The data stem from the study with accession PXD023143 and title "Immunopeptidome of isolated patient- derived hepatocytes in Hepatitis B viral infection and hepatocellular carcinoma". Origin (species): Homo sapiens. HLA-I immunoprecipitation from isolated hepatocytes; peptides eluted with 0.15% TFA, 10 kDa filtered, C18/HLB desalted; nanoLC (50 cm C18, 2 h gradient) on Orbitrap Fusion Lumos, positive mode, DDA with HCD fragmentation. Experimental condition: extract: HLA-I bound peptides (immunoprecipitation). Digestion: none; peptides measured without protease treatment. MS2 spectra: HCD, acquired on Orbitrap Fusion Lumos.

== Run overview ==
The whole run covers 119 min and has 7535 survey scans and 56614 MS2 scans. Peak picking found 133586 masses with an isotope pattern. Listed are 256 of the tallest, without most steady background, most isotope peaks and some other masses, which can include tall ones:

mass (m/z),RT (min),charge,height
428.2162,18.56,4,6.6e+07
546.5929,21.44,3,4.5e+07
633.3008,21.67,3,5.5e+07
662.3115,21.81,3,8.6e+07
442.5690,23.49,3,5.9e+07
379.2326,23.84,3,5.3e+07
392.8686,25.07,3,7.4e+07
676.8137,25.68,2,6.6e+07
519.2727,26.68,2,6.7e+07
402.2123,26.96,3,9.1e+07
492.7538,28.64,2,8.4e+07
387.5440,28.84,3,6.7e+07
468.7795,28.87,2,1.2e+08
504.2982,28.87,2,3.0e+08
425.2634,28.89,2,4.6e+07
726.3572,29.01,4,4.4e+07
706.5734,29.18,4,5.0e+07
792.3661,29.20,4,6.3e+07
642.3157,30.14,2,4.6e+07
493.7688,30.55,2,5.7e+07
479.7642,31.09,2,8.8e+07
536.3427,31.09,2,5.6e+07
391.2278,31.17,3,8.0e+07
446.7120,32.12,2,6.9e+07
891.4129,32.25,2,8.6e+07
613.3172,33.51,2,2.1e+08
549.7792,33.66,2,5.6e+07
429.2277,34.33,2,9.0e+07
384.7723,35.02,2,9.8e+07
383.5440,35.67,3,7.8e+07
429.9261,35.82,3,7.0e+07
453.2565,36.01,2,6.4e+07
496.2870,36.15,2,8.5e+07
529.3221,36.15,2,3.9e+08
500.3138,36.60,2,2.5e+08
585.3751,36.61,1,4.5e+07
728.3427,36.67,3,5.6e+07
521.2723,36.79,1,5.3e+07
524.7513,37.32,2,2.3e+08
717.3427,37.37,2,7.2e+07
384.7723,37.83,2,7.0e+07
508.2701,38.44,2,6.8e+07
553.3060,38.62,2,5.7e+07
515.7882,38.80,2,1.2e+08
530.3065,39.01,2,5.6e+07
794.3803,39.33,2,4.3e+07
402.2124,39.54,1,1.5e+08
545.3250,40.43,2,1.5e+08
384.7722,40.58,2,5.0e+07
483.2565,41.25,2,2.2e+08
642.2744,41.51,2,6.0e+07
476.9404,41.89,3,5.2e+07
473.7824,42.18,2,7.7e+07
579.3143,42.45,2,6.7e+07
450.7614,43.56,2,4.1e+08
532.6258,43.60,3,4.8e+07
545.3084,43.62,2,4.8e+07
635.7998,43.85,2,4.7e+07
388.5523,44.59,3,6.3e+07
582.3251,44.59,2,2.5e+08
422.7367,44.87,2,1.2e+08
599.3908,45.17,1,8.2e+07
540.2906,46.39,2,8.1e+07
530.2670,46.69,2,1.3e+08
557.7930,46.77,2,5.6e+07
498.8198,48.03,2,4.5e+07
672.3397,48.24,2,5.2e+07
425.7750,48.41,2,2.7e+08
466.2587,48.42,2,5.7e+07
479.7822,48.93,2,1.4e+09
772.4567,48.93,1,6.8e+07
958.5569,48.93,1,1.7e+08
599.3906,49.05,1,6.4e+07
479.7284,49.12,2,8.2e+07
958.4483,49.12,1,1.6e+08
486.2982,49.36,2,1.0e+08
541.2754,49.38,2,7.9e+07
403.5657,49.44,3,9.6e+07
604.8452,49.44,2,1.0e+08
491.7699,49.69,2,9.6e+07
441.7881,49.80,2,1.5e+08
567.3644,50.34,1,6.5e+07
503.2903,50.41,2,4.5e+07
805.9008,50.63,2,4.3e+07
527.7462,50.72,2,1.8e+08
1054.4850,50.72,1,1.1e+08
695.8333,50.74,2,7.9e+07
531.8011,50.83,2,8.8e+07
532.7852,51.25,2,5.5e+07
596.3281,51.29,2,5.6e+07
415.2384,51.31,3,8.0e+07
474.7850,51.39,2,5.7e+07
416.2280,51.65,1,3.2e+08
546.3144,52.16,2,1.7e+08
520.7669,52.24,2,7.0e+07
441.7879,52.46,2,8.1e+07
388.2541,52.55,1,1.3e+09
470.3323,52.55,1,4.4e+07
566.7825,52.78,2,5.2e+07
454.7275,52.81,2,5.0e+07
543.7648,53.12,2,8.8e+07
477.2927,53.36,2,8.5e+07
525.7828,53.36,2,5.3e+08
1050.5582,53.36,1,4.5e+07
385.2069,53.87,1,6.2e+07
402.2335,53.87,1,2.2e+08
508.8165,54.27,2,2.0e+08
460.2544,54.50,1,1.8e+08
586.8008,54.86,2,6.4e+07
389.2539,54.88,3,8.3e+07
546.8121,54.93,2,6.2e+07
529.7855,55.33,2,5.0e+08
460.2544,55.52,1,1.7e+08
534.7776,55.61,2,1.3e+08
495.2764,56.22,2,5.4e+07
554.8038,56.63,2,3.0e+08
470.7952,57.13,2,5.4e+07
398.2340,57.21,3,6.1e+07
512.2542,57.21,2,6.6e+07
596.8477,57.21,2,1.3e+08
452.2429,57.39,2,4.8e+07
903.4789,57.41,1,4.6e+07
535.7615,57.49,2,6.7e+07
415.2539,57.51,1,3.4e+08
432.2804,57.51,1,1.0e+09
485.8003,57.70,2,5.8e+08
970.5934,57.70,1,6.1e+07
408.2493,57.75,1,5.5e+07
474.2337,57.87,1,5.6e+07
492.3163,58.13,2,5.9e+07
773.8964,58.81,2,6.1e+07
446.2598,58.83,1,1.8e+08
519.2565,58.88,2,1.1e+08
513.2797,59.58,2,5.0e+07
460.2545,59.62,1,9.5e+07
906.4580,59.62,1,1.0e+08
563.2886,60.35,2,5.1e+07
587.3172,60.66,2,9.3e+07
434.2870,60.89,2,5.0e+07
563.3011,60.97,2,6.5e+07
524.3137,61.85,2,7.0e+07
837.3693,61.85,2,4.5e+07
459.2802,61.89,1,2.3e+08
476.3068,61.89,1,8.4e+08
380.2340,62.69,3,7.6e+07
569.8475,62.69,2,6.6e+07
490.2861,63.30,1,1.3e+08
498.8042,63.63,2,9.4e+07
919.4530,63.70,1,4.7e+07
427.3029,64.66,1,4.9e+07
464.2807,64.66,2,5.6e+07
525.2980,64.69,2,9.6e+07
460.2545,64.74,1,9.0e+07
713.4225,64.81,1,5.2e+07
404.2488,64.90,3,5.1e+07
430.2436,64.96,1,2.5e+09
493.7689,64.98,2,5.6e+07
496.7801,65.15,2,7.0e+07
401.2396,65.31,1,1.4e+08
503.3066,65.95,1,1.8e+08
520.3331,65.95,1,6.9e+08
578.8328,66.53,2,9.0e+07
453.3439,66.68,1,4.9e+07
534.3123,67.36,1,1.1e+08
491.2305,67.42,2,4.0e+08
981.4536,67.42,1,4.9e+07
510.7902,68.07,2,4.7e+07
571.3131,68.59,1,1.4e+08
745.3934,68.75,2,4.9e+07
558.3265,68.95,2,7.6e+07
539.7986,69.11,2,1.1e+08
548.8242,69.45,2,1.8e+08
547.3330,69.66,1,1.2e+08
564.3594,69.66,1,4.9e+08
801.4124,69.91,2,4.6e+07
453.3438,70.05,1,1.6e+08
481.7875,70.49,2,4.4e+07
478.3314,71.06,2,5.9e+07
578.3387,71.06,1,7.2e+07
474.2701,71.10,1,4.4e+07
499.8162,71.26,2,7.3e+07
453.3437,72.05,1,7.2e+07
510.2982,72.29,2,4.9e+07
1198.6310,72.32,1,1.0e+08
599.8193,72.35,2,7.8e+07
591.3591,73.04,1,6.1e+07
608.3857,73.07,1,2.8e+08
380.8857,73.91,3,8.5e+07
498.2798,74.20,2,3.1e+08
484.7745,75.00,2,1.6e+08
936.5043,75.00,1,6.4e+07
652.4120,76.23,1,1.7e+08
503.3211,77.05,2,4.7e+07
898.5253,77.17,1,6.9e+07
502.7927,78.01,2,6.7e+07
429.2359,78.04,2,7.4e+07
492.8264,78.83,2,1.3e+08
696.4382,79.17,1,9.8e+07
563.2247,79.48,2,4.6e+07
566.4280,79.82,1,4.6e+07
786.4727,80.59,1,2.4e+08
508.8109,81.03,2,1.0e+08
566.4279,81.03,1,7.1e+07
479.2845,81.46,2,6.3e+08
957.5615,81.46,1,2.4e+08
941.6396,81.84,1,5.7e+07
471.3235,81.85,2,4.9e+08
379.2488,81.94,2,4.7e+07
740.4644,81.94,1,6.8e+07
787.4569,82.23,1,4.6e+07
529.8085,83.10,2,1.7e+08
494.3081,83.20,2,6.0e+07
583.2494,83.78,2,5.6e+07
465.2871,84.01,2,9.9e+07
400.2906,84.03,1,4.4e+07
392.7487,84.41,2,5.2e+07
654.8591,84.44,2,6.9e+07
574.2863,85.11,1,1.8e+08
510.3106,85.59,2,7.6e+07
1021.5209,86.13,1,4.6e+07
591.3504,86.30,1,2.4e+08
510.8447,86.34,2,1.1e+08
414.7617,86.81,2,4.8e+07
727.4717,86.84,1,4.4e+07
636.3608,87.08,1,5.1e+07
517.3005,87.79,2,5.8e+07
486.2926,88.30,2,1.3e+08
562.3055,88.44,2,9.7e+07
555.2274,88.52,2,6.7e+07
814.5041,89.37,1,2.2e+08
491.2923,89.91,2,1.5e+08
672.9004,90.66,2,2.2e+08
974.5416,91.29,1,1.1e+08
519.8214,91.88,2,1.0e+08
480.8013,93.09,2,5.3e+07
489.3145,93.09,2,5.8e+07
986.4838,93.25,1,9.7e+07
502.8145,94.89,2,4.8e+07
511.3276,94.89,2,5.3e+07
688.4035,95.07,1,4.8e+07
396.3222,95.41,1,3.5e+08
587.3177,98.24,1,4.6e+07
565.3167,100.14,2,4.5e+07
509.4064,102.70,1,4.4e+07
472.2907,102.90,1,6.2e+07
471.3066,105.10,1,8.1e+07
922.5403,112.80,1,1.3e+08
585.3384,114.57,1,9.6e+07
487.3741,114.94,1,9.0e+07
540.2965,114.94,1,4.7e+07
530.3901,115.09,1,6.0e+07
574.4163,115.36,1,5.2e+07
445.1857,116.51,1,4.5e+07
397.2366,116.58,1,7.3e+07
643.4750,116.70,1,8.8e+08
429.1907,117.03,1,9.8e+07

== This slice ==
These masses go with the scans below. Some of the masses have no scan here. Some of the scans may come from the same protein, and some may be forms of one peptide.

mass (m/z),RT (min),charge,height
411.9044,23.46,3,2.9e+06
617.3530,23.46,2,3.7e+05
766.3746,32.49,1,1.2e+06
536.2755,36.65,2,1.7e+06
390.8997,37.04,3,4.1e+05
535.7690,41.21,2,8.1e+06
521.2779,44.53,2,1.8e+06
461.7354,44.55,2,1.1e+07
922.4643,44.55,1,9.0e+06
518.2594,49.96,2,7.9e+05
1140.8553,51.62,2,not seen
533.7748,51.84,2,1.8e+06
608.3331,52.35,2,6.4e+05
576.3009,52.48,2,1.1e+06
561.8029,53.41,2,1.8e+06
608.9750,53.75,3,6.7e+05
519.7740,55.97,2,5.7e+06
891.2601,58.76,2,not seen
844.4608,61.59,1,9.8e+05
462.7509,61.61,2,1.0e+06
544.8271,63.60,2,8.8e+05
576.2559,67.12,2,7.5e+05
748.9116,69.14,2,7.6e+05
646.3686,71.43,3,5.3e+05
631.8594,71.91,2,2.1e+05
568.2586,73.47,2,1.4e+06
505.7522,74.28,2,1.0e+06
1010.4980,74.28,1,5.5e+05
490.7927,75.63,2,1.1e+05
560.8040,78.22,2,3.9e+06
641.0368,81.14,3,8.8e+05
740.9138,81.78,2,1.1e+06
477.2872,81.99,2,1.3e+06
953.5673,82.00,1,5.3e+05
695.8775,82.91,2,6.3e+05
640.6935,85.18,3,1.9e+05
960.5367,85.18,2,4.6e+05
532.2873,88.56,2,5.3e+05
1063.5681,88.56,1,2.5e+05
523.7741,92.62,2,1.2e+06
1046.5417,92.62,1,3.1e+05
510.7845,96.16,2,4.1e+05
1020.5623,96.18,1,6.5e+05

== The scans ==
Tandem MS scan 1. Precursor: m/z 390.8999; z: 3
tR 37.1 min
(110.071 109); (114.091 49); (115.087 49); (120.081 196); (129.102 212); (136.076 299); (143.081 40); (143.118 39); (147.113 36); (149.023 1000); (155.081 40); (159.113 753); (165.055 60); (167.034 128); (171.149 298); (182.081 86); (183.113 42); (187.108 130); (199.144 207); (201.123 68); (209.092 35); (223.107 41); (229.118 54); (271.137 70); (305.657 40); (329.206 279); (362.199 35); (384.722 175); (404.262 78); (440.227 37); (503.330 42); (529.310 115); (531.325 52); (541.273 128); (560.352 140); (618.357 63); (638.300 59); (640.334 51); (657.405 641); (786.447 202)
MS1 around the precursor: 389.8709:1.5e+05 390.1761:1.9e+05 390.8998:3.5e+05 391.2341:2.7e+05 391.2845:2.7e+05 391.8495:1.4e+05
Fragment annotation: {"y1+ +K": 147.113, "y3+ +TR": 404.262, "y4+ +V": 503.330, "y5+ +G": 560.352, "y6+ +P": 657.405, "y6++": 329.206, "y7+ +E": 786.447, "b2+ +SV": 187.108, "y1-H2O+": 129.102, "y7-H2O++": 384.722, "a2+": 159.113, "int(PG)": 155.081, "int(VV-CO)": 171.149, "int(VT-H2O)": 183.113, "int(VV)": 199.144, "int(VT)": 201.123, "int(VE)": 229.118}
Peptide: SVVVEPGVTRK
How sure: secure, 99%

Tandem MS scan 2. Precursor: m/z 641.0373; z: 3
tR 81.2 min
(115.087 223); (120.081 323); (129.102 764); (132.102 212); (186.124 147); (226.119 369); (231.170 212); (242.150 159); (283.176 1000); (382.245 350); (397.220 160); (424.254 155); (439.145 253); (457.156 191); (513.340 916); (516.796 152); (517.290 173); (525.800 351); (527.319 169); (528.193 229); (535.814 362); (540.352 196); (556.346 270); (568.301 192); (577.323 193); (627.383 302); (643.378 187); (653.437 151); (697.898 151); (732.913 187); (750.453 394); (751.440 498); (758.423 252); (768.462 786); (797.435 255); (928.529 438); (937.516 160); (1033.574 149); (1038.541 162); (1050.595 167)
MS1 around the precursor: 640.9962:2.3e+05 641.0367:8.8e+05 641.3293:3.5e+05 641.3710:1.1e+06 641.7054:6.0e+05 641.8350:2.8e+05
Fragment annotation: {"y1+ +L": 132.102, "y2+ +V": 231.170, "y5+ +PGK": 513.340, "y6+ +N": 627.383, "y7+ +M": 758.423, "y9+ +GL": 928.529, "y11++ +PQ": 577.323, "b2+ +QL": 242.150, "b5+ +KAV": 540.352, "b6+ +L": 653.437, "b7+ +D": 768.462, "b10+ +PQG": 1050.595, "b10++": 525.800, "b4-NH3+": 424.254, "b7-H2O+": 750.453, "b7-NH3+": 751.440, "b10-NH3+": 1033.574, "b10-H2O++": 516.796, "b10-NH3++": 517.290, "int(GK)": 186.124, "int(PQ)": 226.119, "int(PGK)": 283.176, "int(PGKV)": 382.245, "int(NPGK)": 397.220}
Peptide: QLKAVLDPQGLMNPGKVL
How sure: secure, 99%

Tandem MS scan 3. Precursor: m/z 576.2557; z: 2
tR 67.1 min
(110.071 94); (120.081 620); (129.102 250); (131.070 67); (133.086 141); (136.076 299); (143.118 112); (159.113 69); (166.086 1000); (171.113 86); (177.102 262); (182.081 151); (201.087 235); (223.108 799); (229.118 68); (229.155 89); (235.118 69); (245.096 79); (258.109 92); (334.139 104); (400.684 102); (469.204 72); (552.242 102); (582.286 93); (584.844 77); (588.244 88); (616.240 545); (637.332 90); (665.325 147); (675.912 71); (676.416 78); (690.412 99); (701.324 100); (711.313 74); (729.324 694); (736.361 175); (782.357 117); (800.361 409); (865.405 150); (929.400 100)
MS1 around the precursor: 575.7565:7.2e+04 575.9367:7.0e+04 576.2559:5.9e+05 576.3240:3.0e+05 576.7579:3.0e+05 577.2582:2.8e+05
Fragment annotation: {"y1+ +F": 166.086, "y2+ +G": 223.108, "b2+ +M(ox)P": 245.096, "b7+": 616.240, "b8+ +L": 729.324, "b9+ +A": 800.361, "b10+ +E": 929.400, "y3-H2O+": 334.139, "b7-CH4SO+": 552.242, "b8-CH4SO+": 665.325, "b8-H2O+": 711.313, "b9-CH4SO+": 736.361, "b9-H2O+": 782.357, "b10-CH4SO+": 865.405, "a7+": 588.244, "a8+": 701.324, "int(AE)": 201.087, "int(AEG)": 258.109, "int(PEGGGA)": 469.204, "immonium F": 120.081}
Peptide: M(ox)PEGGGALAEGF
How sure: secure, 99%

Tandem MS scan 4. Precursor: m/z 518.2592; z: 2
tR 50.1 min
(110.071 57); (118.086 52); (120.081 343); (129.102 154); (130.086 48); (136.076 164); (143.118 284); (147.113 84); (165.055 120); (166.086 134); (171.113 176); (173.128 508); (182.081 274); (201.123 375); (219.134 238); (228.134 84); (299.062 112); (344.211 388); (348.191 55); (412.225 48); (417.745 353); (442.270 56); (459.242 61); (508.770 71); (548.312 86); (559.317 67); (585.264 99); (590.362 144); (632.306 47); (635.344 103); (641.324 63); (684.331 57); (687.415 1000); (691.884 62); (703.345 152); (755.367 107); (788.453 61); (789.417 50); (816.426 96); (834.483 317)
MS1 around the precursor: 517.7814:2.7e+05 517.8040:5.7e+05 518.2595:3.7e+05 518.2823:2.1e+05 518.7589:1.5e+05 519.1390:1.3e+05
Fragment annotation: {"y1+ +Y": 182.081, "b2+ +AV": 171.113, "b6+": 641.324, "b7+ +N": 755.367, "a2+": 143.118, "immonium Y": 136.076}
Peptide: AVVDQQNVY
How sure: secure, 99%

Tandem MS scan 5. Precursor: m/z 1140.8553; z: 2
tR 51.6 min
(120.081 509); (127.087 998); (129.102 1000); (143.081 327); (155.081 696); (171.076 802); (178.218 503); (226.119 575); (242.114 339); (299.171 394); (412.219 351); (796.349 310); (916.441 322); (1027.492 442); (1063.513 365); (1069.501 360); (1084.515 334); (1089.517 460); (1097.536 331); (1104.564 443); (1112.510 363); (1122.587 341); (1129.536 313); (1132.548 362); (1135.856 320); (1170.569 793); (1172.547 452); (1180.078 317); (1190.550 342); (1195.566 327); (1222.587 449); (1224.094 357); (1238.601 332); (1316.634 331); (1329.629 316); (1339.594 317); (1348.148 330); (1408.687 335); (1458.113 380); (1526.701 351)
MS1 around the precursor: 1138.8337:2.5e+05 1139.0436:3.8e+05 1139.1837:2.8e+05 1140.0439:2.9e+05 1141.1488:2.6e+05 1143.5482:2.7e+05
Fragment annotation: nothing assigned
Peptide: no reliable match

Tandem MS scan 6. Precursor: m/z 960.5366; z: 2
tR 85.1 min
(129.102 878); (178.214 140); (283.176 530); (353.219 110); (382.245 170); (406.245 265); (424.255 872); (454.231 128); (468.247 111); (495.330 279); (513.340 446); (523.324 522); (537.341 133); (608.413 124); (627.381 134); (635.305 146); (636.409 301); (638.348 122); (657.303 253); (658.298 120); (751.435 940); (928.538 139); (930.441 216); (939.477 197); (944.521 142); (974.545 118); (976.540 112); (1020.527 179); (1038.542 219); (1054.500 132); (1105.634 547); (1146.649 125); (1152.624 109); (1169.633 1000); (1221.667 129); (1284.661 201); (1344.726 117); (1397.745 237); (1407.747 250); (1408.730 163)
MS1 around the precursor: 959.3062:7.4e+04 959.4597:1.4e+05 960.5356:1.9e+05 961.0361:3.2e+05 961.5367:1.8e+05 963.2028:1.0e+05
Fragment annotation: {"y5+": 513.340, "y6+ +N": 627.381, "y9+ +GLM(ox)": 944.521, "y11+ +PQ": 1169.633, "y12+ +D": 1284.661, "y13+ +L": 1397.745, "b3+ +(pyro)-QLK": 353.219, "b4+ +A": 424.255, "b5+ +V": 523.324, "b6+ +L": 636.409, "b7+ +D": 751.435, "b9+ +PQ": 976.540, "b11+ +GL": 1146.649, "y11-CH4SO+": 1105.634, "b4-H2O+": 406.245, "b12-H2O++": 638.348, "a5+": 495.330, "a6+": 608.413, "p-CH4SO++": 928.538, "int(PGK)": 283.176, "int(PGKV)": 382.245, "int(LDPQ)": 454.231, "int(PQGLM(ox)N)": 657.303}
Peptide: (pyro)-QLKAVLDPQGLM(ox)NPGKVL
How sure: secure, 99%

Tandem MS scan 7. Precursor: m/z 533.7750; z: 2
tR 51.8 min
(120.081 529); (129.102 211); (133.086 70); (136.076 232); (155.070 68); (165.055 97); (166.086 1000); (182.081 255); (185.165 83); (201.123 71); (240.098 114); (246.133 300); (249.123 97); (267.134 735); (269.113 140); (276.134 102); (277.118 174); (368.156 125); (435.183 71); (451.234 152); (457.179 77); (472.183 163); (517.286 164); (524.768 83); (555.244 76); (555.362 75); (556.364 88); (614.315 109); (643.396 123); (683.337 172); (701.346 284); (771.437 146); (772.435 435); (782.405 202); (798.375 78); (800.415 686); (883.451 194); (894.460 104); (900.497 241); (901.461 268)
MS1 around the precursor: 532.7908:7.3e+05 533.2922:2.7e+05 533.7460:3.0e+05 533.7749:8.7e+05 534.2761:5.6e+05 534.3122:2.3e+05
Fragment annotation: {"y1+ +F": 166.086, "y2+ +T": 267.134, "b5+": 614.315, "b6+ +S": 701.346, "b7+ +V": 800.415, "b8+ +T": 901.461, "b8++": 451.234, "y2-H2O+": 249.123, "b6-H2O+": 683.337, "b7-H2O+": 782.405, "b8-H2O+": 883.451, "p-H2O++": 524.768, "int(VT)": 201.123, "immonium F": 120.081}
Peptide: KVQEESVTF
How sure: secure, 99%

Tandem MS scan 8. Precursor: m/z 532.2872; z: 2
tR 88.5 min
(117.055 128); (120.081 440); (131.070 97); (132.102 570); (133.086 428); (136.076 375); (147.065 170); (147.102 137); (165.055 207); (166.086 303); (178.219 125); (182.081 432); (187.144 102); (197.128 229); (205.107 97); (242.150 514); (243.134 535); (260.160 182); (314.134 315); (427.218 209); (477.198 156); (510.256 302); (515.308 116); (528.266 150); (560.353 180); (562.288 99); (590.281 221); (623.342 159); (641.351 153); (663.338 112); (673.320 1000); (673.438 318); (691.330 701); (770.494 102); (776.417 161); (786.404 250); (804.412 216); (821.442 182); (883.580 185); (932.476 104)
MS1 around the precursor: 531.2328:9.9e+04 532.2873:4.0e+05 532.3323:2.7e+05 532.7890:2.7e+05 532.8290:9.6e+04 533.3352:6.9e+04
Fragment annotation: {"y1+ +L": 132.102, "y2+ +Q": 260.160, "b4+": 477.198, "b5+ +L": 590.281, "b6+ +T": 691.330, "b7+ +L": 804.412, "b8+ +Q": 932.476, "y2-H2O+": 242.150, "y2-NH3+": 243.134, "b6-H2O+": 673.320, "b7-H2O+": 786.404, "a5+": 562.288, "a6+": 663.338, "a7+": 776.417, "int(PTD)": 314.134, "int(PTDL)": 427.218, "int(PTDLT)": 528.266, "int(PTDLTL)": 641.351, "immonium Y": 136.076}
Peptide: YPTDLTLQL
How sure: secure, 99%
Probably mixed in: LPLHVLPLY, charge 2, m/z 532.83; its peaks: y1+ 182.081, b5+ 560.353, b6+ 673.438, b7+ 770.494, b8+ 883.580

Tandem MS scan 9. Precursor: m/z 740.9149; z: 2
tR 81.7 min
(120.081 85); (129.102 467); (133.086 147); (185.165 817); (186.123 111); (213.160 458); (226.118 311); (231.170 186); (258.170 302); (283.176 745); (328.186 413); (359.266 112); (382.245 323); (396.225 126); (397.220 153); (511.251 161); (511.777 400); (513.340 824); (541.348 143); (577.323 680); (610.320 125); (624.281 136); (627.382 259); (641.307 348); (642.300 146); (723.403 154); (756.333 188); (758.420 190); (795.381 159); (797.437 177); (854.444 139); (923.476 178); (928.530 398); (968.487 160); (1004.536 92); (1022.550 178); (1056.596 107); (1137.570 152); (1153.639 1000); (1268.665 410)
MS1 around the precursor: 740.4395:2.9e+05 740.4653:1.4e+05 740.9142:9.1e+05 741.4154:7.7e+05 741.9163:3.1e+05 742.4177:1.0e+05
Relative to scan 2, the neutral mass is about 440.27 Da lighter. Recurring here: that scan's y2+, y5+, y6+, y7+, y9+ and y11++. Shifted by that mass: scan 2's b6+ to 213.160 (b2+ here), b7+ to 328.186 (b3+ here), b10+ to 610.320 (b6+ here).
Fragment annotation: {"y2+ +VL": 231.170, "y3+ +K": 359.266, "y5+ +PG": 513.340, "y6+ +N": 627.382, "y7+ +M": 758.420, "y9+ +GL": 928.530, "y10+ +Q": 1056.596, "y11+ +P": 1153.639, "y11++": 577.323, "y12+ +D": 1268.665, "b2+ +VL": 213.160, "b3+ +D": 328.186, "b6+ +PQG": 610.320, "b7+ +L": 723.403, "b8+ +M": 854.444, "b9+ +N": 968.487, "a2+": 185.165, "int(GK)": 186.123, "int(PQ)": 226.118, "int(PGK)": 283.176, "int(PGKV)": 382.245, "int(PQGL)": 396.225, "int(NPGK)": 397.220, "int(PQGLMN)": 641.307}
Peptide: VLDPQGLMNPGKVL
How sure: secure, 99%

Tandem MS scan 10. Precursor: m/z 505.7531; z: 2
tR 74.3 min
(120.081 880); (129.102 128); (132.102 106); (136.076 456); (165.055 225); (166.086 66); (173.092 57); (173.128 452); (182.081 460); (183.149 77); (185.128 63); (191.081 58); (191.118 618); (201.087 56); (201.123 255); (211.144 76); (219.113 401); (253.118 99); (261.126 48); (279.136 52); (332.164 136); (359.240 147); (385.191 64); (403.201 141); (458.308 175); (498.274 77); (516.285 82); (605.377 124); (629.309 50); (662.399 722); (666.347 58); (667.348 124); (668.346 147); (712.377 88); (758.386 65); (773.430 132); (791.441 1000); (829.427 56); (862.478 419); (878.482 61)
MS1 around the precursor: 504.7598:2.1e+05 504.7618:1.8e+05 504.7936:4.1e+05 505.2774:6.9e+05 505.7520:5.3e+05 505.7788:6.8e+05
Fragment annotation: {"y1+ +Y": 182.081, "y2+ +A": 253.118, "b2+ +SL": 201.123, "b3+ +M": 332.164, "b4+ +A": 403.201, "b5+ +L": 516.285, "b7+ +QN": 758.386, "b8+ +A": 829.427, "b4-H2O+": 385.191, "b5-H2O+": 498.274, "a2+": 173.128, "immonium Y": 136.076}
Peptide: SLMALQNAY
How sure: secure, 99%
Probably mixed in: FAEGFVRAL, charge 2, m/z 505.28; its peaks: y1+ 132.102, b2+ 219.113, y3+ 359.240, y4+ 458.308, y5+ 605.377, y6+ 662.399, y7+ 791.441, y8+ 862.478

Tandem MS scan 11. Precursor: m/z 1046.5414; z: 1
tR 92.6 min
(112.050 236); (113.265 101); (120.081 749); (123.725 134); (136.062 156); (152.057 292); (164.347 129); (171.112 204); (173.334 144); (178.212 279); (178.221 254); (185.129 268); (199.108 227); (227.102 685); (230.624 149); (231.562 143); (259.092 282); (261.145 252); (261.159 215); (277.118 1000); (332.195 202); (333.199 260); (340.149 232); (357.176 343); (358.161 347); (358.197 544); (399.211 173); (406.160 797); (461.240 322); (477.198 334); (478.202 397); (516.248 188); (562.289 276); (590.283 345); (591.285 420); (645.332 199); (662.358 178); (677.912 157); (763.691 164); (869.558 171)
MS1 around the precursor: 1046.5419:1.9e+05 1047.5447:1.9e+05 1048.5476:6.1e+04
Fragment annotation: {"y2+ +EL": 261.145, "y3+ +P": 358.197, "b2+ +AL": 185.129, "b3+ +F": 332.195, "b4+ +E": 461.240, "b5+ +E": 590.283, "a5+": 562.289, "int(EEV-H2O)": 340.149, "int(EEV)": 358.161, "int(FEE)": 406.160, "immonium F": 120.081}
Peptide: ALFEEVPEL
How sure: secure, 99%

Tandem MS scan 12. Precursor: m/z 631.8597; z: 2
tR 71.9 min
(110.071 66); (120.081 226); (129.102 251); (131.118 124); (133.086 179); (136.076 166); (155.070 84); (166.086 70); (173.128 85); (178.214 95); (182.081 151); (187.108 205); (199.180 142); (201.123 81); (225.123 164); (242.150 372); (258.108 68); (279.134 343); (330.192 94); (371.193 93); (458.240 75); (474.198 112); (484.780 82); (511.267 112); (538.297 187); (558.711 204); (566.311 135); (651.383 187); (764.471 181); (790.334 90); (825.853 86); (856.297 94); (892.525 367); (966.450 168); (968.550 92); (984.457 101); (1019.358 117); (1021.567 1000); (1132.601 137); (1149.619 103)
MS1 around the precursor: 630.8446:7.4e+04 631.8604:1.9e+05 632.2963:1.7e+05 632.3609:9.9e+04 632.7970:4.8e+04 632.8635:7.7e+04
Fragment annotation: {"y1+ +Y": 182.081, "y4+ +RSL": 538.297, "y5+ +I": 651.383, "y6+ +L": 764.471, "y7+ +Q": 892.525, "y8+ +E": 1021.567, "y9+ +Q": 1149.619, "b2+ +IQ": 242.150, "b3+ +E": 371.193, "b8+": 968.550, "b8++": 484.780, "y9-NH3+": 1132.601, "y9-H2O++": 566.311, "b2-NH3+": 225.123, "int(SL-CO)": 173.128, "int(SL)": 201.123, "int(QE)": 258.108, "immonium Y": 136.076}
Peptide: IQEQLIRSLY
How sure: secure, 99%

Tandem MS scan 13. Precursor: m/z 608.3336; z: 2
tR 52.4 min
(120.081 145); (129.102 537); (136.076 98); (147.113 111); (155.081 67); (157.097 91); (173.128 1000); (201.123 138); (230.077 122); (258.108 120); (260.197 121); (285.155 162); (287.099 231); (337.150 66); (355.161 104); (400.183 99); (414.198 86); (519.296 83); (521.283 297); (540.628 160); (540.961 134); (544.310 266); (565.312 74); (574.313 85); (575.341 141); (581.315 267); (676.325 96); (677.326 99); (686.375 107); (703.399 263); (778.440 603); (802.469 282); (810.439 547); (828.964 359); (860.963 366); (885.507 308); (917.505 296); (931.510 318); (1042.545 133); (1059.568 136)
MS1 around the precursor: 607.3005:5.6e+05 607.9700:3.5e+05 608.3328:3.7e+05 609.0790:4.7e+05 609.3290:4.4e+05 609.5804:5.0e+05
Fragment annotation: {"y1+ +K": 147.113, "y2+ +L": 260.197, "y5+ +DTV": 575.341, "y6+ +Q": 703.399, "y7+ +V": 802.469, "y8+ +E": 931.510, "y9+ +Q": 1059.568, "b2+ +GV": 157.097, "b3+ +Q": 285.155, "b4+ +E": 414.198, "y6-NH3+": 686.375, "y9-NH3+": 1042.545, "y9-H2O++": 521.283, "a2+": 129.102}
Peptide: GVQEVQDTVLK
How sure: secure, 99%

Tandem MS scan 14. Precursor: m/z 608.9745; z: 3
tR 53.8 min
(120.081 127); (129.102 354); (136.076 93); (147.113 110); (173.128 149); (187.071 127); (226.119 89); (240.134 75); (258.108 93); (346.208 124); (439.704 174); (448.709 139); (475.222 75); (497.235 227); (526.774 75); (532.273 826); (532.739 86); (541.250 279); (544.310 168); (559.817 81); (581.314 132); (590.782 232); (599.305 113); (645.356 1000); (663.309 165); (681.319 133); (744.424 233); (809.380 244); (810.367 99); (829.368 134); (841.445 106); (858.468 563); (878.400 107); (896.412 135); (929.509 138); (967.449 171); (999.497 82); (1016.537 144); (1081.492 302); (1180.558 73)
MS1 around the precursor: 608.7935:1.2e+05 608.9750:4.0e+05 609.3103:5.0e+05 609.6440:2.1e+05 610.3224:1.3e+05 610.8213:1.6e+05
Fragment annotation: {"y7+": 809.380, "y8+ +S": 896.412, "y10+ +AN": 1081.492, "y11+ +V": 1180.558, "b2+ +AD": 187.071, "b5+ +VFV": 532.273, "b6+ +L": 645.356, "b7+ +V": 744.424, "b9+ +AN": 929.509, "b10+ +S": 1016.537, "y4-NH3+": 475.222, "y6-NH3+": 663.309, "y8-H2O+": 878.400, "b10-NH3+": 999.497, "immonium F": 120.081}
Peptide: ADVFVLVANSESTLMQT
How sure: probable, 90%

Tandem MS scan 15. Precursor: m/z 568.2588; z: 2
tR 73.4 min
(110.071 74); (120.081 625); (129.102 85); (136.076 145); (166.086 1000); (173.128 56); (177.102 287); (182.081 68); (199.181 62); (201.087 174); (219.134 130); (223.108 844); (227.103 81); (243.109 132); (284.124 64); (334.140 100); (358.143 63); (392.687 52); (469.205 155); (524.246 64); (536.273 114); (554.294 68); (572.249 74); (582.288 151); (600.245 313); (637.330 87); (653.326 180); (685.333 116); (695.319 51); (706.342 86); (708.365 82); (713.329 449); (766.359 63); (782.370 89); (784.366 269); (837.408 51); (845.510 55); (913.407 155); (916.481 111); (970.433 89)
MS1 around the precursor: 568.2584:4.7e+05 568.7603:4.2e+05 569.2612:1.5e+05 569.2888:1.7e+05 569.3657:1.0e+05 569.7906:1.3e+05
Relative to scan 3, the neutral mass is about 15.99 Da lighter. Recurring here: scan 3's y1+ and y2+. Shifted by that mass: scan 3's b7+ to 600.245, b8+ to 713.329, b9+ to 784.366, b10+ to 913.407.
Fragment annotation: {"y1+ +F": 166.086, "y2+ +G": 223.108, "y5+ +LAE": 536.273, "b3+ +MPE": 358.143, "b7+": 600.245, "b8+ +L": 713.329, "b9+ +A": 784.366, "b10+ +E": 913.407, "b11+ +G": 970.433, "y3-H2O+": 334.140, "b8-H2O+": 695.319, "b9-H2O+": 766.359, "a7+": 572.249, "a8+": 685.333, "int(AE)": 201.087, "int(PE)": 227.103, "int(GGGA)": 243.109, "int(PEG)": 284.124, "int(PEGGGA)": 469.205, "immonium F": 120.081}
Peptide: MPEGGGALAEGF
How sure: secure, 98%

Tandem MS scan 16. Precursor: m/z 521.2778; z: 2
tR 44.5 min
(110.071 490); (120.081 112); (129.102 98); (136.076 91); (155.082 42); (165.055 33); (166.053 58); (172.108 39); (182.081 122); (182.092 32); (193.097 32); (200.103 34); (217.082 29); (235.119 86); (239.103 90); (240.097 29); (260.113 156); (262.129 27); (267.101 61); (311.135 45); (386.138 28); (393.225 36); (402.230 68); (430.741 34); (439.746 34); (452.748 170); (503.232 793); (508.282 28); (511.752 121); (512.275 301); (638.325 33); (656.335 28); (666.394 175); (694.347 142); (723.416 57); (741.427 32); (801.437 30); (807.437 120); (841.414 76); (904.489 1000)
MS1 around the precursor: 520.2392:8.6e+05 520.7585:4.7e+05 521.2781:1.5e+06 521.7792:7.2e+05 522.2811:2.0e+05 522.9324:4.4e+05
Fragment annotation: {"y1+ +Y": 182.081, "y2+ +G": 239.103, "y6+": 694.347, "y7+ +I": 807.437, "y8+ +P": 904.489, "y8++": 452.748, "b2+ +HP": 235.119, "b7++": 402.230, "b8++ +G": 430.741, "b7-H2O++": 393.225, "p-H2O++": 512.275, "int(PIRIAD)": 666.394, "immonium H": 110.071, "immonium Y": 136.076}
Peptide: HPIRIADGY
How sure: secure, 99%

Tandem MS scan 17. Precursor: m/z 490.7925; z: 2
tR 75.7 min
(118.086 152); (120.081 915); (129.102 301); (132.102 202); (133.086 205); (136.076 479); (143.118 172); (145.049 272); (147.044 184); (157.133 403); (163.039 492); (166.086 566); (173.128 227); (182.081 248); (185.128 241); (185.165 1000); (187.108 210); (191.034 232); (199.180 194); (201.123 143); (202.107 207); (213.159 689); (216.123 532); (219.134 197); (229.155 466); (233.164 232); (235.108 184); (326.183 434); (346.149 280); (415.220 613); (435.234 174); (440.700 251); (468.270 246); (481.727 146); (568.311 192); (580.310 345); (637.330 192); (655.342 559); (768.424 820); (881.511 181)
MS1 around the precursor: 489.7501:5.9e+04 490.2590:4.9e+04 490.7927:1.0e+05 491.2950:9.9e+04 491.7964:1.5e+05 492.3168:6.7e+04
Fragment annotation: {"y1+ +L": 132.102, "y3+ +HG": 326.183, "y5+ +LE": 568.311, "y6+ +S": 655.342, "y7+ +L": 768.424, "y8+ +L": 881.511, "b2+ +VL": 213.159, "y6-H2O+": 637.330, "a2+": 185.165}
Peptide: VLLSLEHGL
How sure: secure, 99%

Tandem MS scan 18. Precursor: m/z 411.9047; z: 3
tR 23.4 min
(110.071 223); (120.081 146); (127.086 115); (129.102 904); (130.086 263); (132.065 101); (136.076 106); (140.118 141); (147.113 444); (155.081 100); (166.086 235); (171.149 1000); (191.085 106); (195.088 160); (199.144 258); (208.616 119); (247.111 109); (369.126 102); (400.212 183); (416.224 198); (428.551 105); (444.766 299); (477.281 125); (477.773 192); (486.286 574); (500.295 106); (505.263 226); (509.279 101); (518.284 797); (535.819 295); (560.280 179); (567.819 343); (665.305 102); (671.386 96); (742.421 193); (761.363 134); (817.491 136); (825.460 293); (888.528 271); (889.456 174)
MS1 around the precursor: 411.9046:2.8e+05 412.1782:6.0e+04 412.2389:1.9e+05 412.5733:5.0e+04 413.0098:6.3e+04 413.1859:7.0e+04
Fragment annotation: {"y1+ +K": 147.113, "y7+": 817.491, "y8+ +A": 888.528, "y8++": 444.766, "y9++ +M(ox)": 518.284, "y10++ +V": 567.819, "b2+ +VV": 199.144, "y1-H2O+": 129.102, "y1-NH3+": 130.086, "y9-CH4SO++": 486.286, "y9-H2O++": 509.279, "y10-CH4SO++": 535.819, "a2+": 171.149, "int(VM(ox))": 247.111}
Peptide: VVM(ox)AADRSLKK
How sure: secure, 99%

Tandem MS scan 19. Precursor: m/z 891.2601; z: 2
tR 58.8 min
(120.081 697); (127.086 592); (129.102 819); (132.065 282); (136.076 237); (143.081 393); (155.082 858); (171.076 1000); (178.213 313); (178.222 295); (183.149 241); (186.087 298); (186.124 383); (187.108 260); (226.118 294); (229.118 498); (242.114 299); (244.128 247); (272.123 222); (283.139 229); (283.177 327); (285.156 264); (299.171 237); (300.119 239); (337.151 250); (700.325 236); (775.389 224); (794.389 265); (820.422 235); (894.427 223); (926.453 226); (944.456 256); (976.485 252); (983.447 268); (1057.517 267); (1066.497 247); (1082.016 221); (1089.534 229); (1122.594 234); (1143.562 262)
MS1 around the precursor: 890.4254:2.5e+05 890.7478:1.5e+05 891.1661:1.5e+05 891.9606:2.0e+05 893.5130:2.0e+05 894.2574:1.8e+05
Fragment annotation: nothing assigned
Peptide: no peptide assigned

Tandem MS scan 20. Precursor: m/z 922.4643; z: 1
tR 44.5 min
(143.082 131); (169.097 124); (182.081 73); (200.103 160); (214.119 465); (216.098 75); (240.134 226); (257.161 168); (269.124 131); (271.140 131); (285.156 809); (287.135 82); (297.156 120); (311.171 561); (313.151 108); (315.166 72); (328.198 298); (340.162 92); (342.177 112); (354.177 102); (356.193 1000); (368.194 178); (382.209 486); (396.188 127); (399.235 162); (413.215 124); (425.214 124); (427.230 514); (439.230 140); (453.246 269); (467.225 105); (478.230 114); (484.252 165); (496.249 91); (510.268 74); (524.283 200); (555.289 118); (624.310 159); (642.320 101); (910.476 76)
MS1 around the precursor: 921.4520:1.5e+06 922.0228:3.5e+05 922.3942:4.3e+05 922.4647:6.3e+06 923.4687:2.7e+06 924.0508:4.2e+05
Fragment annotation: {"y1+ +Y": 182.081, "b2+ +AA": 143.082, "b3+ +A": 214.119, "b4+ +A": 285.156, "b5+ +A": 356.193, "b6+ +A": 427.230, "b7+ +Q": 555.289, "b8+ +S": 642.320, "y4-H2O+": 478.230, "b8-H2O+": 624.310, "a4+": 257.161, "a5+": 328.198, "a6+": 399.235, "int(AQ)": 200.103, "int(QS)": 216.098, "int(AQS-H2O)": 269.124, "int(AAQ)": 271.140, "int(AQS)": 287.135, "int(QSV-H2O)": 297.156, "int(QSV)": 315.166, "int(AAAQ)": 342.177}
Peptide: AAAAAAQSVY
How sure: secure, 99%

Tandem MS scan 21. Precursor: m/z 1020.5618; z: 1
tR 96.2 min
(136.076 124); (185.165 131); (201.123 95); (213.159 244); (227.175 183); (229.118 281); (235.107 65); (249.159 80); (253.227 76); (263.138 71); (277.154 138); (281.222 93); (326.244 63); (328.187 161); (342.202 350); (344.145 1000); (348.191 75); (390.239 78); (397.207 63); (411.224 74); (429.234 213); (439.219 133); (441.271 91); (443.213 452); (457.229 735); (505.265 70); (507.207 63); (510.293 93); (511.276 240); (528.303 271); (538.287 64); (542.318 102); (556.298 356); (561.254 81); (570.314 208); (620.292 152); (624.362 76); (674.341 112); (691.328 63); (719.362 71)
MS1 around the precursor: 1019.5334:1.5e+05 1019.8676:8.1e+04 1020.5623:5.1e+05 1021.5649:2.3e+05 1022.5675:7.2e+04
Fragment annotation: {"b2+ +VL": 213.159, "b3+ +D": 328.187, "b4+ +D": 443.213, "b5+ +L": 556.298, "b5-H2O+": 538.287, "a2+": 185.165, "a5+": 528.303, "int(DLL)": 342.202, "int(LDD)": 344.145, "int(LYA)": 348.191, "int(LLY)": 390.239, "int(LDDL)": 457.229, "int(DLLY)": 505.265, "immonium Y": 136.076}
Peptide: VLDDLLYAV
How sure: probable, 90%
Other candidates: LVESVLDVF - outside chance, 5%
The fragments do not clearly separate these candidates.

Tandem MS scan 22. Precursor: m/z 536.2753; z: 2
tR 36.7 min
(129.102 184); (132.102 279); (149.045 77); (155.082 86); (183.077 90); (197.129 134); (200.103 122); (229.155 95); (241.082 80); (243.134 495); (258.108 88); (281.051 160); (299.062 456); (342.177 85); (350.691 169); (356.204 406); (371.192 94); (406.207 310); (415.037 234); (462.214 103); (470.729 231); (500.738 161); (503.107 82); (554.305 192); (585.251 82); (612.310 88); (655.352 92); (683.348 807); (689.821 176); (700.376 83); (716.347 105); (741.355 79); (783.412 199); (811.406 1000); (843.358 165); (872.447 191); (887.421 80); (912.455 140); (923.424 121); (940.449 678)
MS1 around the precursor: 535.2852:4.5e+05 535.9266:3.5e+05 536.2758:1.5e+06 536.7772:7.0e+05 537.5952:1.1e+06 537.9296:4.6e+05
Fragment annotation: {"y1+ +L": 132.102, "y6+": 716.347, "y7+ +R": 872.447, "b2+ +AQ": 200.103, "b3+ +R": 356.204, "b5+ +PT": 554.305, "b6+ +E": 683.348, "b6++": 342.177, "b7+ +Q": 811.406, "b7++": 406.207, "b8+ +E": 940.449, "b8++": 470.729, "y2-H2O+": 243.134, "y3-H2O+": 371.192, "b2-NH3+": 183.077, "b8-NH3+": 923.424, "b8-NH3++": 462.214, "a6+": 655.352, "a7+": 783.412, "a8+": 912.455, "int(EQ)": 258.108, "int(PTEQE)": 585.251}
Peptide: AQRPTEQEL
How sure: secure, 99%

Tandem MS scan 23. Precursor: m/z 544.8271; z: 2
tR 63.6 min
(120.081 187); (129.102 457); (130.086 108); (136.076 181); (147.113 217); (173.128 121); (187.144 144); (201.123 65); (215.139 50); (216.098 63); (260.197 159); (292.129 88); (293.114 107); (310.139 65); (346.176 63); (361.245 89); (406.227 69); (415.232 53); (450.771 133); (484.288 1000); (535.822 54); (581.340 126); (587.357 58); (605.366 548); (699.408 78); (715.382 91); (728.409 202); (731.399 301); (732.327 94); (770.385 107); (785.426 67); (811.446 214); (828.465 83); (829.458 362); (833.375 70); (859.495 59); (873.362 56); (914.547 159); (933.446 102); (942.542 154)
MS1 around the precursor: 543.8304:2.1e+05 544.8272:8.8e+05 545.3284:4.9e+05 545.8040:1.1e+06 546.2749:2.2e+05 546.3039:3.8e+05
Fragment annotation: {"y1+ +K": 147.113, "y2+ +I": 260.197, "y3+ +T": 361.245, "y5+ +PF": 605.366, "b4+": 484.288, "b5+ +P": 581.340, "b6+ +F": 728.409, "b7+ +T": 829.458, "b7++": 415.232, "b8+ +I": 942.542, "y1-H2O+": 129.102, "y1-NH3+": 130.086, "y5-H2O+": 587.357, "b7-H2O+": 811.446, "b7-H2O++": 406.227, "a8+": 914.547, "p-H2O++": 535.822, "int(TI-CO)": 187.144, "int(TI)": 215.139, "int(PFT)": 346.176, "immonium F": 120.081}
Peptide: RVLDPFTIK
How sure: probable, 85%
Other candidates: RVIDPFTIK - outside chance, 10%
These differ only by I and L, which have the same mass.

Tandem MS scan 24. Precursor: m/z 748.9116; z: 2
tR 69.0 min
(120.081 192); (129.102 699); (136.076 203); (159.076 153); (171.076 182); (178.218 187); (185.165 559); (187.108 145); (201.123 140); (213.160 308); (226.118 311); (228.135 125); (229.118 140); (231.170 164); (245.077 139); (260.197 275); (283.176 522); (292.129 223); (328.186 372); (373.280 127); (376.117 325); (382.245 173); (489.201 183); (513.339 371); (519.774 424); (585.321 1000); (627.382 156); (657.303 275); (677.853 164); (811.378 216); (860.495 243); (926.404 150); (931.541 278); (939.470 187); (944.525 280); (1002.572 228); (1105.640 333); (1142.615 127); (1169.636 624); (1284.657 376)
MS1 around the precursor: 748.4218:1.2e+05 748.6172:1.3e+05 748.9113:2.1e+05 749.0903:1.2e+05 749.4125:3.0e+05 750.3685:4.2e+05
Compared with scan 9, this peptide measures about 15.99 Da heavier. Shared peaks include that scan's b2+, b3+, y2+, y5+ and y6+. Shifted by that mass, divided by the ion's charge: that scan's y9+ to 944.525, y11+ to 1169.636, y11++ to 585.321, y12+ to 1284.657.
Fragment annotation: {"y2+ +VL": 231.170, "y5+ +PGK": 513.339, "y6+ +N": 627.382, "y9+ +GLM(ox)": 944.525, "y11+ +PQ": 1169.636, "y11++": 585.321, "y12+ +D": 1284.657, "b2+ +VL": 213.160, "b3+ +D": 328.186, "y11-CH4SO+": 1105.640, "a2+": 185.165, "int(PGK)": 283.176, "int(PGKV)": 382.245, "int(PQGLM(ox)N)": 657.303}
Peptide: VLDPQGLM(ox)NPGKVL
How sure: probable, 90%

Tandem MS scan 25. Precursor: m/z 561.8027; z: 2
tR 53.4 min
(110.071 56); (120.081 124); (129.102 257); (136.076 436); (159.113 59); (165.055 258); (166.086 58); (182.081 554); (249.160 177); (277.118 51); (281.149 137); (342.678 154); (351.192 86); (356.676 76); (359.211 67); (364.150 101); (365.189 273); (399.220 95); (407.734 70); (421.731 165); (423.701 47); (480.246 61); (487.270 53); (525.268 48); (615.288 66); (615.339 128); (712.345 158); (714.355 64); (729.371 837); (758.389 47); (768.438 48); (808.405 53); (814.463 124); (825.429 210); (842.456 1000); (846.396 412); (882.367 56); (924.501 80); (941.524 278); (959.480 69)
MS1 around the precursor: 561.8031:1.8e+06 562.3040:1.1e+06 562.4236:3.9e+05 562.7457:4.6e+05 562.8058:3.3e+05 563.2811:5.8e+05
Fragment annotation: {"y1+ +Y": 182.081, "y2+ +V": 281.149, "b3+ +KVM": 359.211, "b4+ +Q": 487.270, "b6+ +QN": 729.371, "b6++": 365.189, "b7+ +L": 842.456, "b7++": 421.731, "b8+ +V": 941.524, "b6-NH3+": 712.345, "b6-NH3++": 356.676, "b7-NH3+": 825.429, "b8-NH3+": 924.501, "a7+": 814.463, "immonium Y": 136.076}
Peptide: KVMQQNLVY
How sure: secure, 99%

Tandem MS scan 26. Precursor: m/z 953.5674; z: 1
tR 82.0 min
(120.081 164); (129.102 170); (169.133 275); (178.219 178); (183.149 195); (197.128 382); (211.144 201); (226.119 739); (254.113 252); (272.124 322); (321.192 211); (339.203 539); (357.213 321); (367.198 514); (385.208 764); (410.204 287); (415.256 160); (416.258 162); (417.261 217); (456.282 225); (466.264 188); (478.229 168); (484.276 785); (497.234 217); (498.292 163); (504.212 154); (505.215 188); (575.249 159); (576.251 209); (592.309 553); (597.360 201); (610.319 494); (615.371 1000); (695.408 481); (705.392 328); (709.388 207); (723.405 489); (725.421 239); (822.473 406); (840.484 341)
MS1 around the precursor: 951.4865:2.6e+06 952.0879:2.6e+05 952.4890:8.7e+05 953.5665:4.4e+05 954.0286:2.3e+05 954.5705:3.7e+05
Fragment annotation: {"y6+": 615.371, "y8+ +PQ": 840.484, "b2+ +LP": 211.144, "b3+ +Q": 339.203, "b6+ +PSS": 610.319, "b7+ +I": 723.405, "b8+ +V": 822.473, "y6-H2O+": 597.360, "y7-H2O+": 725.421, "b6-H2O+": 592.309, "b7-H2O+": 705.392, "a2+": 183.149, "a7+": 695.408, "int(PSS-H2O)": 254.113, "int(PSS)": 272.124, "int(PSSI)": 385.208, "int(PQPS)": 410.204, "int(PSSIV)": 484.276, "int(PQPSS)": 497.234}
Peptide: LPQPSSIVL
How sure: secure, 99%

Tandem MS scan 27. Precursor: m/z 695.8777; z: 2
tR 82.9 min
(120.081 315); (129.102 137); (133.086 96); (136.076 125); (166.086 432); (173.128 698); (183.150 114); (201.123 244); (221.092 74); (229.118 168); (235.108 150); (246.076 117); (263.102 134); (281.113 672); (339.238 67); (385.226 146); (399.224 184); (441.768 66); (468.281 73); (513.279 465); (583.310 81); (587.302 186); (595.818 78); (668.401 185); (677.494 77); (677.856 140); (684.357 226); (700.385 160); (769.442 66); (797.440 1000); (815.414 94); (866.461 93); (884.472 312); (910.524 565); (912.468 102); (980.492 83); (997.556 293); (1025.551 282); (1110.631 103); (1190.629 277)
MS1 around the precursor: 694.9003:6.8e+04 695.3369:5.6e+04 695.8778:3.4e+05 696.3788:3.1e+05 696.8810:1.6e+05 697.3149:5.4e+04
Fragment annotation: {"y1+ +F": 166.086, "y2+ +D": 281.113, "y8+": 980.492, "y10+ +PI": 1190.629, "y10++": 595.818, "b2+ +SL": 201.123, "b6+": 668.401, "b8+ +SE": 884.472, "b9+ +I": 997.556, "b10+ +I": 1110.631, "y2-H2O+": 263.102, "y10-NH3++": 587.302, "b8-H2O+": 866.461, "a2+": 173.128, "int(ID)": 229.118, "int(PIK)": 339.238, "int(PIKE)": 468.281, "int(PIKESE)": 684.357, "immonium F": 120.081}
Peptide: SLPIKESEIIDF
How sure: secure, 98%

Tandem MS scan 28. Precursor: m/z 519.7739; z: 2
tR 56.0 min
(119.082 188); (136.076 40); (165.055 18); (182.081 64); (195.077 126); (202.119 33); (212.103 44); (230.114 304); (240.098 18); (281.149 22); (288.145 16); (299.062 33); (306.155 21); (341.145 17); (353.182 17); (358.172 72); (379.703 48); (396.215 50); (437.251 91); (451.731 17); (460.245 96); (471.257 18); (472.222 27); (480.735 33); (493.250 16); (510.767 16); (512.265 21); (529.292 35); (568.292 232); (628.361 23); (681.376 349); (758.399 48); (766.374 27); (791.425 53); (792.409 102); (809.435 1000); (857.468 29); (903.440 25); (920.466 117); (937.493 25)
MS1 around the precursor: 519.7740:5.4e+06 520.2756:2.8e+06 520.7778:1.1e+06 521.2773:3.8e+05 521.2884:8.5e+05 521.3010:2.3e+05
Fragment annotation: {"y1+ +Y": 182.081, "y2+ +V": 281.149, "y3+ +R": 437.251, "y4+ +M": 568.292, "y5+ +L": 681.376, "y6+ +Q": 809.435, "y7+ +Q": 937.493, "b2+ +TQ": 230.114, "b3+ +Q": 358.172, "b4+ +L": 471.257, "b6+ +MR": 758.399, "b6++": 379.703, "b7+ +V": 857.468, "y6-NH3+": 792.409, "y7-NH3+": 920.466, "b2-H2O+": 212.103, "b3-NH3+": 341.145, "a2+": 202.119, "p-H2O++": 510.767, "int(QLMR)": 529.292, "immonium Y": 136.076}
Peptide: TQQLMRVY
How sure: secure, 99%

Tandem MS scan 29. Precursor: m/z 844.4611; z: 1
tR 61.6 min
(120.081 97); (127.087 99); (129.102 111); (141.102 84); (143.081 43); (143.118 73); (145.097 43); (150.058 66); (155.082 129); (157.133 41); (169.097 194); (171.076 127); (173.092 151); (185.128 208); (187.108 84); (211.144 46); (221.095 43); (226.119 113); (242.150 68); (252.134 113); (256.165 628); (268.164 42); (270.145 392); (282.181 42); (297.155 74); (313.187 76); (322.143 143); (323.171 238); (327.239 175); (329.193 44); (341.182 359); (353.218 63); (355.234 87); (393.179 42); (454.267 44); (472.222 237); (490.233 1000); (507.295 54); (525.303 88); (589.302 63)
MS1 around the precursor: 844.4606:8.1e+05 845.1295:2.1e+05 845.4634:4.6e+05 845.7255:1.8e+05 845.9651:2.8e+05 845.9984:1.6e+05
Fragment annotation: {"y1+ +M": 150.058, "y2+ +A": 221.095, "y3+ +T": 322.143, "y4+ +A": 393.179, "y5+ +P": 490.233, "y6+ +V": 589.302, "b2+ +IA": 185.128, "b3+ +A": 256.165, "b4+ +V": 355.234, "y5-H2O+": 472.222, "a2+": 157.133, "a4+": 327.239, "int(PA-CO)": 141.102, "int(AA)": 143.081, "int(AT-CO)": 145.097, "int(AT-H2O)": 155.082, "int(PA)": 169.097, "int(AT)": 173.092, "int(AAV)": 242.150, "int(PAT-H2O)": 252.134, "int(AVP)": 268.164, "int(PAT)": 270.145, "int(PATA)": 341.182}
Peptide: IAAVPATAM
How sure: secure, 99%

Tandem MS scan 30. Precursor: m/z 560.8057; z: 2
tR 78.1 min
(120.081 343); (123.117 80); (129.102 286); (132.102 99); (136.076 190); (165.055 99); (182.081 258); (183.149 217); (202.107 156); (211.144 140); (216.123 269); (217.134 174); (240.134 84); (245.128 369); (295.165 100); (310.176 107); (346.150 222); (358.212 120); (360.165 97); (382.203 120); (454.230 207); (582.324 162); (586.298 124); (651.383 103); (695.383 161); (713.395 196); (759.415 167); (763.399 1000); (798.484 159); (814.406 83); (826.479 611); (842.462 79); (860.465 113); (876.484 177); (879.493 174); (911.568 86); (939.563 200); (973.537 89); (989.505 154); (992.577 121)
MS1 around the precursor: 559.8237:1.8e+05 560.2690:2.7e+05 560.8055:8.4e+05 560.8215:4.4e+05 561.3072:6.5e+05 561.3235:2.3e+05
Fragment annotation: {"y1+ +Y": 182.081, "y2+ +K": 310.176, "y6+": 763.399, "y6++": 382.203, "y7+ +I": 876.484, "y8+ +P": 973.537, "b2+ +FP": 245.128, "b3+ +I": 358.212, "a2+": 217.134, "int(PDLQ)": 454.230, "int(PDLQK)": 582.324, "immonium F": 120.081, "immonium Y": 136.076}
Peptide: FPIPDLQKY
How sure: secure, 99%

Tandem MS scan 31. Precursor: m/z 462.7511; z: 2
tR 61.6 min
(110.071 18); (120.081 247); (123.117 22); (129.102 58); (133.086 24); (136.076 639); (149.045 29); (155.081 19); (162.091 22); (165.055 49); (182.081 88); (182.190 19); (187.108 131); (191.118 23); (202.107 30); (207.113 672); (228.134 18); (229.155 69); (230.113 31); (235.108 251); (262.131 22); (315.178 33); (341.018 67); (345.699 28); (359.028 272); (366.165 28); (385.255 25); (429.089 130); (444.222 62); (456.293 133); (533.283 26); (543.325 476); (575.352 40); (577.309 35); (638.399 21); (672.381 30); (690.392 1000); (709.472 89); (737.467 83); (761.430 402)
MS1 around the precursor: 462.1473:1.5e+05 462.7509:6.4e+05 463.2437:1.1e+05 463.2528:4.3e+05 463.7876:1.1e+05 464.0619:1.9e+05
Fragment annotation: {"y2+ +PL": 229.155, "y3+ +R": 385.255, "y4+ +A": 456.293, "y5+ +S": 543.325, "y6+ +F": 690.392, "y6++": 345.699, "y7+ +A": 761.430, "b2+ +YA": 235.108, "y6-H2O+": 672.381, "a2+": 207.113, "int(SAR)": 315.178, "immonium F": 120.081, "immonium Y": 136.076}
Peptide: YAFSARPL
How sure: secure, 99%

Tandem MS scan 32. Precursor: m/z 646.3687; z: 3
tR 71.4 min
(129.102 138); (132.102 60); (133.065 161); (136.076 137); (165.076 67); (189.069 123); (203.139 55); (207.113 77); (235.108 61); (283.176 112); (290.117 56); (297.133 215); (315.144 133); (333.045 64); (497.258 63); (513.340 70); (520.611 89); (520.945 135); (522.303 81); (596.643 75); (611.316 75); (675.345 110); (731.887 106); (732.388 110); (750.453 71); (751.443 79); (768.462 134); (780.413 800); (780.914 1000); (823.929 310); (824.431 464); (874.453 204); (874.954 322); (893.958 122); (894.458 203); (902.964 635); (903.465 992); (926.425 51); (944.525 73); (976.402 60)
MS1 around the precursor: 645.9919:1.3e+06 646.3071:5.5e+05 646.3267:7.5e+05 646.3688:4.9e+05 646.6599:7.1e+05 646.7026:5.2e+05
Compared with scan 2, this peptide measures about 15.99 Da heavier. Shared peaks include scan 2's b7+, y1+ and y5+. Moved by the same mass: that scan's y9+ to 944.525.
Fragment annotation: {"y1+ +L": 132.102, "y5+": 513.340, "y9+": 944.525, "b7+": 768.462, "b7-H2O+": 750.453, "b7-NH3+": 751.443, "b15-H2O++": 780.914}
Peptide: QLKAVLDPQGLM(ox)NPGKVL
How sure: uncertain, 60%

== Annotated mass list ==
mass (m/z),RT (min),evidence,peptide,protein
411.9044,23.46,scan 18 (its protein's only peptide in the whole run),VVM(ox)AADRSLKK,TSPYL1 (rests on one peptide)
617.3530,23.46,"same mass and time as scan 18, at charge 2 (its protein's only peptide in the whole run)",VVM(ox)AADRSLKK,TSPYL1 (rests on one peptide)
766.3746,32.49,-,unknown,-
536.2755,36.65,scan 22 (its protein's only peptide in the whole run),AQRPTEQEL,ABT1 (rests on one peptide)
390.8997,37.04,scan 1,SVVVEPGVTRK,LDHD
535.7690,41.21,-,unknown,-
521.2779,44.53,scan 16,HPIRIADGY,CCT5
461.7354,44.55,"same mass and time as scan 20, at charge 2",AAAAAAQSVY,GPX1
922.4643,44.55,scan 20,AAAAAAQSVY,GPX1
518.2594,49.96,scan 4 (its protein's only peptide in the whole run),AVVDQQNVY,ZBTB7A (rests on one peptide)
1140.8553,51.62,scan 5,unknown,-
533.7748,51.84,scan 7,KVQEESVTF,RAD1
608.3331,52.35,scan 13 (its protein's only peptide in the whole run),GVQEVQDTVLK,ZNF274 (rests on one peptide)
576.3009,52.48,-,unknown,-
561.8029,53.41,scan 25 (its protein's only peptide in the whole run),KVMQQNLVY,CRTAP (rests on one peptide)
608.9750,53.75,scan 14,ADVFVLVANSESTLMQT,MFN2
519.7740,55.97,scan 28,TQQLMRVY,EHD2 (or a close relative)
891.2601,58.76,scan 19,unknown,-
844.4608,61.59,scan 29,IAAVPATAM,FASN
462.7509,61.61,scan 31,YAFSARPL,GPX1
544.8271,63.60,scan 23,RVLDPFTIK,TKT (or a close relative)
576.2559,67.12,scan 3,M(ox)PEGGGALAEGF,MFN2
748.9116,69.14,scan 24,VLDPQGLM(ox)NPGKVL,LDHD
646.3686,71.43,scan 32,QLKAVLDPQGLM(ox)NPGKVL (uncertain),"LDHD, if the peptide is right"
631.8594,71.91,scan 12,IQEQLIRSLY,FASN
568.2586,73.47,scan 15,MPEGGGALAEGF,MFN2
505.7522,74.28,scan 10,SLMALQNAY,FASN
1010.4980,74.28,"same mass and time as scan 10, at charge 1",SLMALQNAY,FASN
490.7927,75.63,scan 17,VLLSLEHGL,FASN
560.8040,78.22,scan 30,FPIPDLQKY,IDE
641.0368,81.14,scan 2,QLKAVLDPQGLMNPGKVL,LDHD
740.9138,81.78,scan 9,VLDPQGLMNPGKVL,LDHD
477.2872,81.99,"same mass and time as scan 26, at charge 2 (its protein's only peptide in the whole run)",LPQPSSIVL,ZCCHC8 (rests on one peptide)
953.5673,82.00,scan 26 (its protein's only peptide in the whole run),LPQPSSIVL,ZCCHC8 (rests on one peptide)
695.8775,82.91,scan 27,SLPIKESEIIDF,RPS2
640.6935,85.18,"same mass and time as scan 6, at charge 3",(pyro)-QLKAVLDPQGLM(ox)NPGKVL,LDHD
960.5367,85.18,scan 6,(pyro)-QLKAVLDPQGLM(ox)NPGKVL,LDHD
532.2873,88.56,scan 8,YPTDLTLQL,SH3TC1
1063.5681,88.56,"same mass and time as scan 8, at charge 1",YPTDLTLQL,SH3TC1
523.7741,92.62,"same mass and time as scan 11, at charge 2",ALFEEVPEL,ATIC
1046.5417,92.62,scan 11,ALFEEVPEL,ATIC
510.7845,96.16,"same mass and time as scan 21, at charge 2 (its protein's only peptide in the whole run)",VLDDLLYAV,KLHL20 (rests on one peptide)
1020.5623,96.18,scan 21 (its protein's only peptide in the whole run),VLDDLLYAV,KLHL20 (rests on one peptide)

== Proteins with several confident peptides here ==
- Scans 1, 2, 6, 9 and 24: 3 peptides of Probable D-lactate dehydrogenase, mitochondrial (LDHD, Q86WU2). These scans cover residues 131-141 and 490-507 of its 507 residues. Scan 32 may belong here too.
- Scans 3, 14 and 15: 2 peptides of Mitofusin-2 (MFN2, O95140). These scans cover residues 220-236 and 320-331 of its 757 residues.
- Scans 10, 12, 17 and 29: 4 peptides of Fatty acid synthase (FASN, P49327). These scans cover residues 164-172, 268-277, 344-352 and 457-465 of its 2511 residues.
- Scans 20 and 31: 2 peptides of Glutathione peroxidase 1 (GPX1, P07203). These scans cover residues 8-24 of its 203 residues.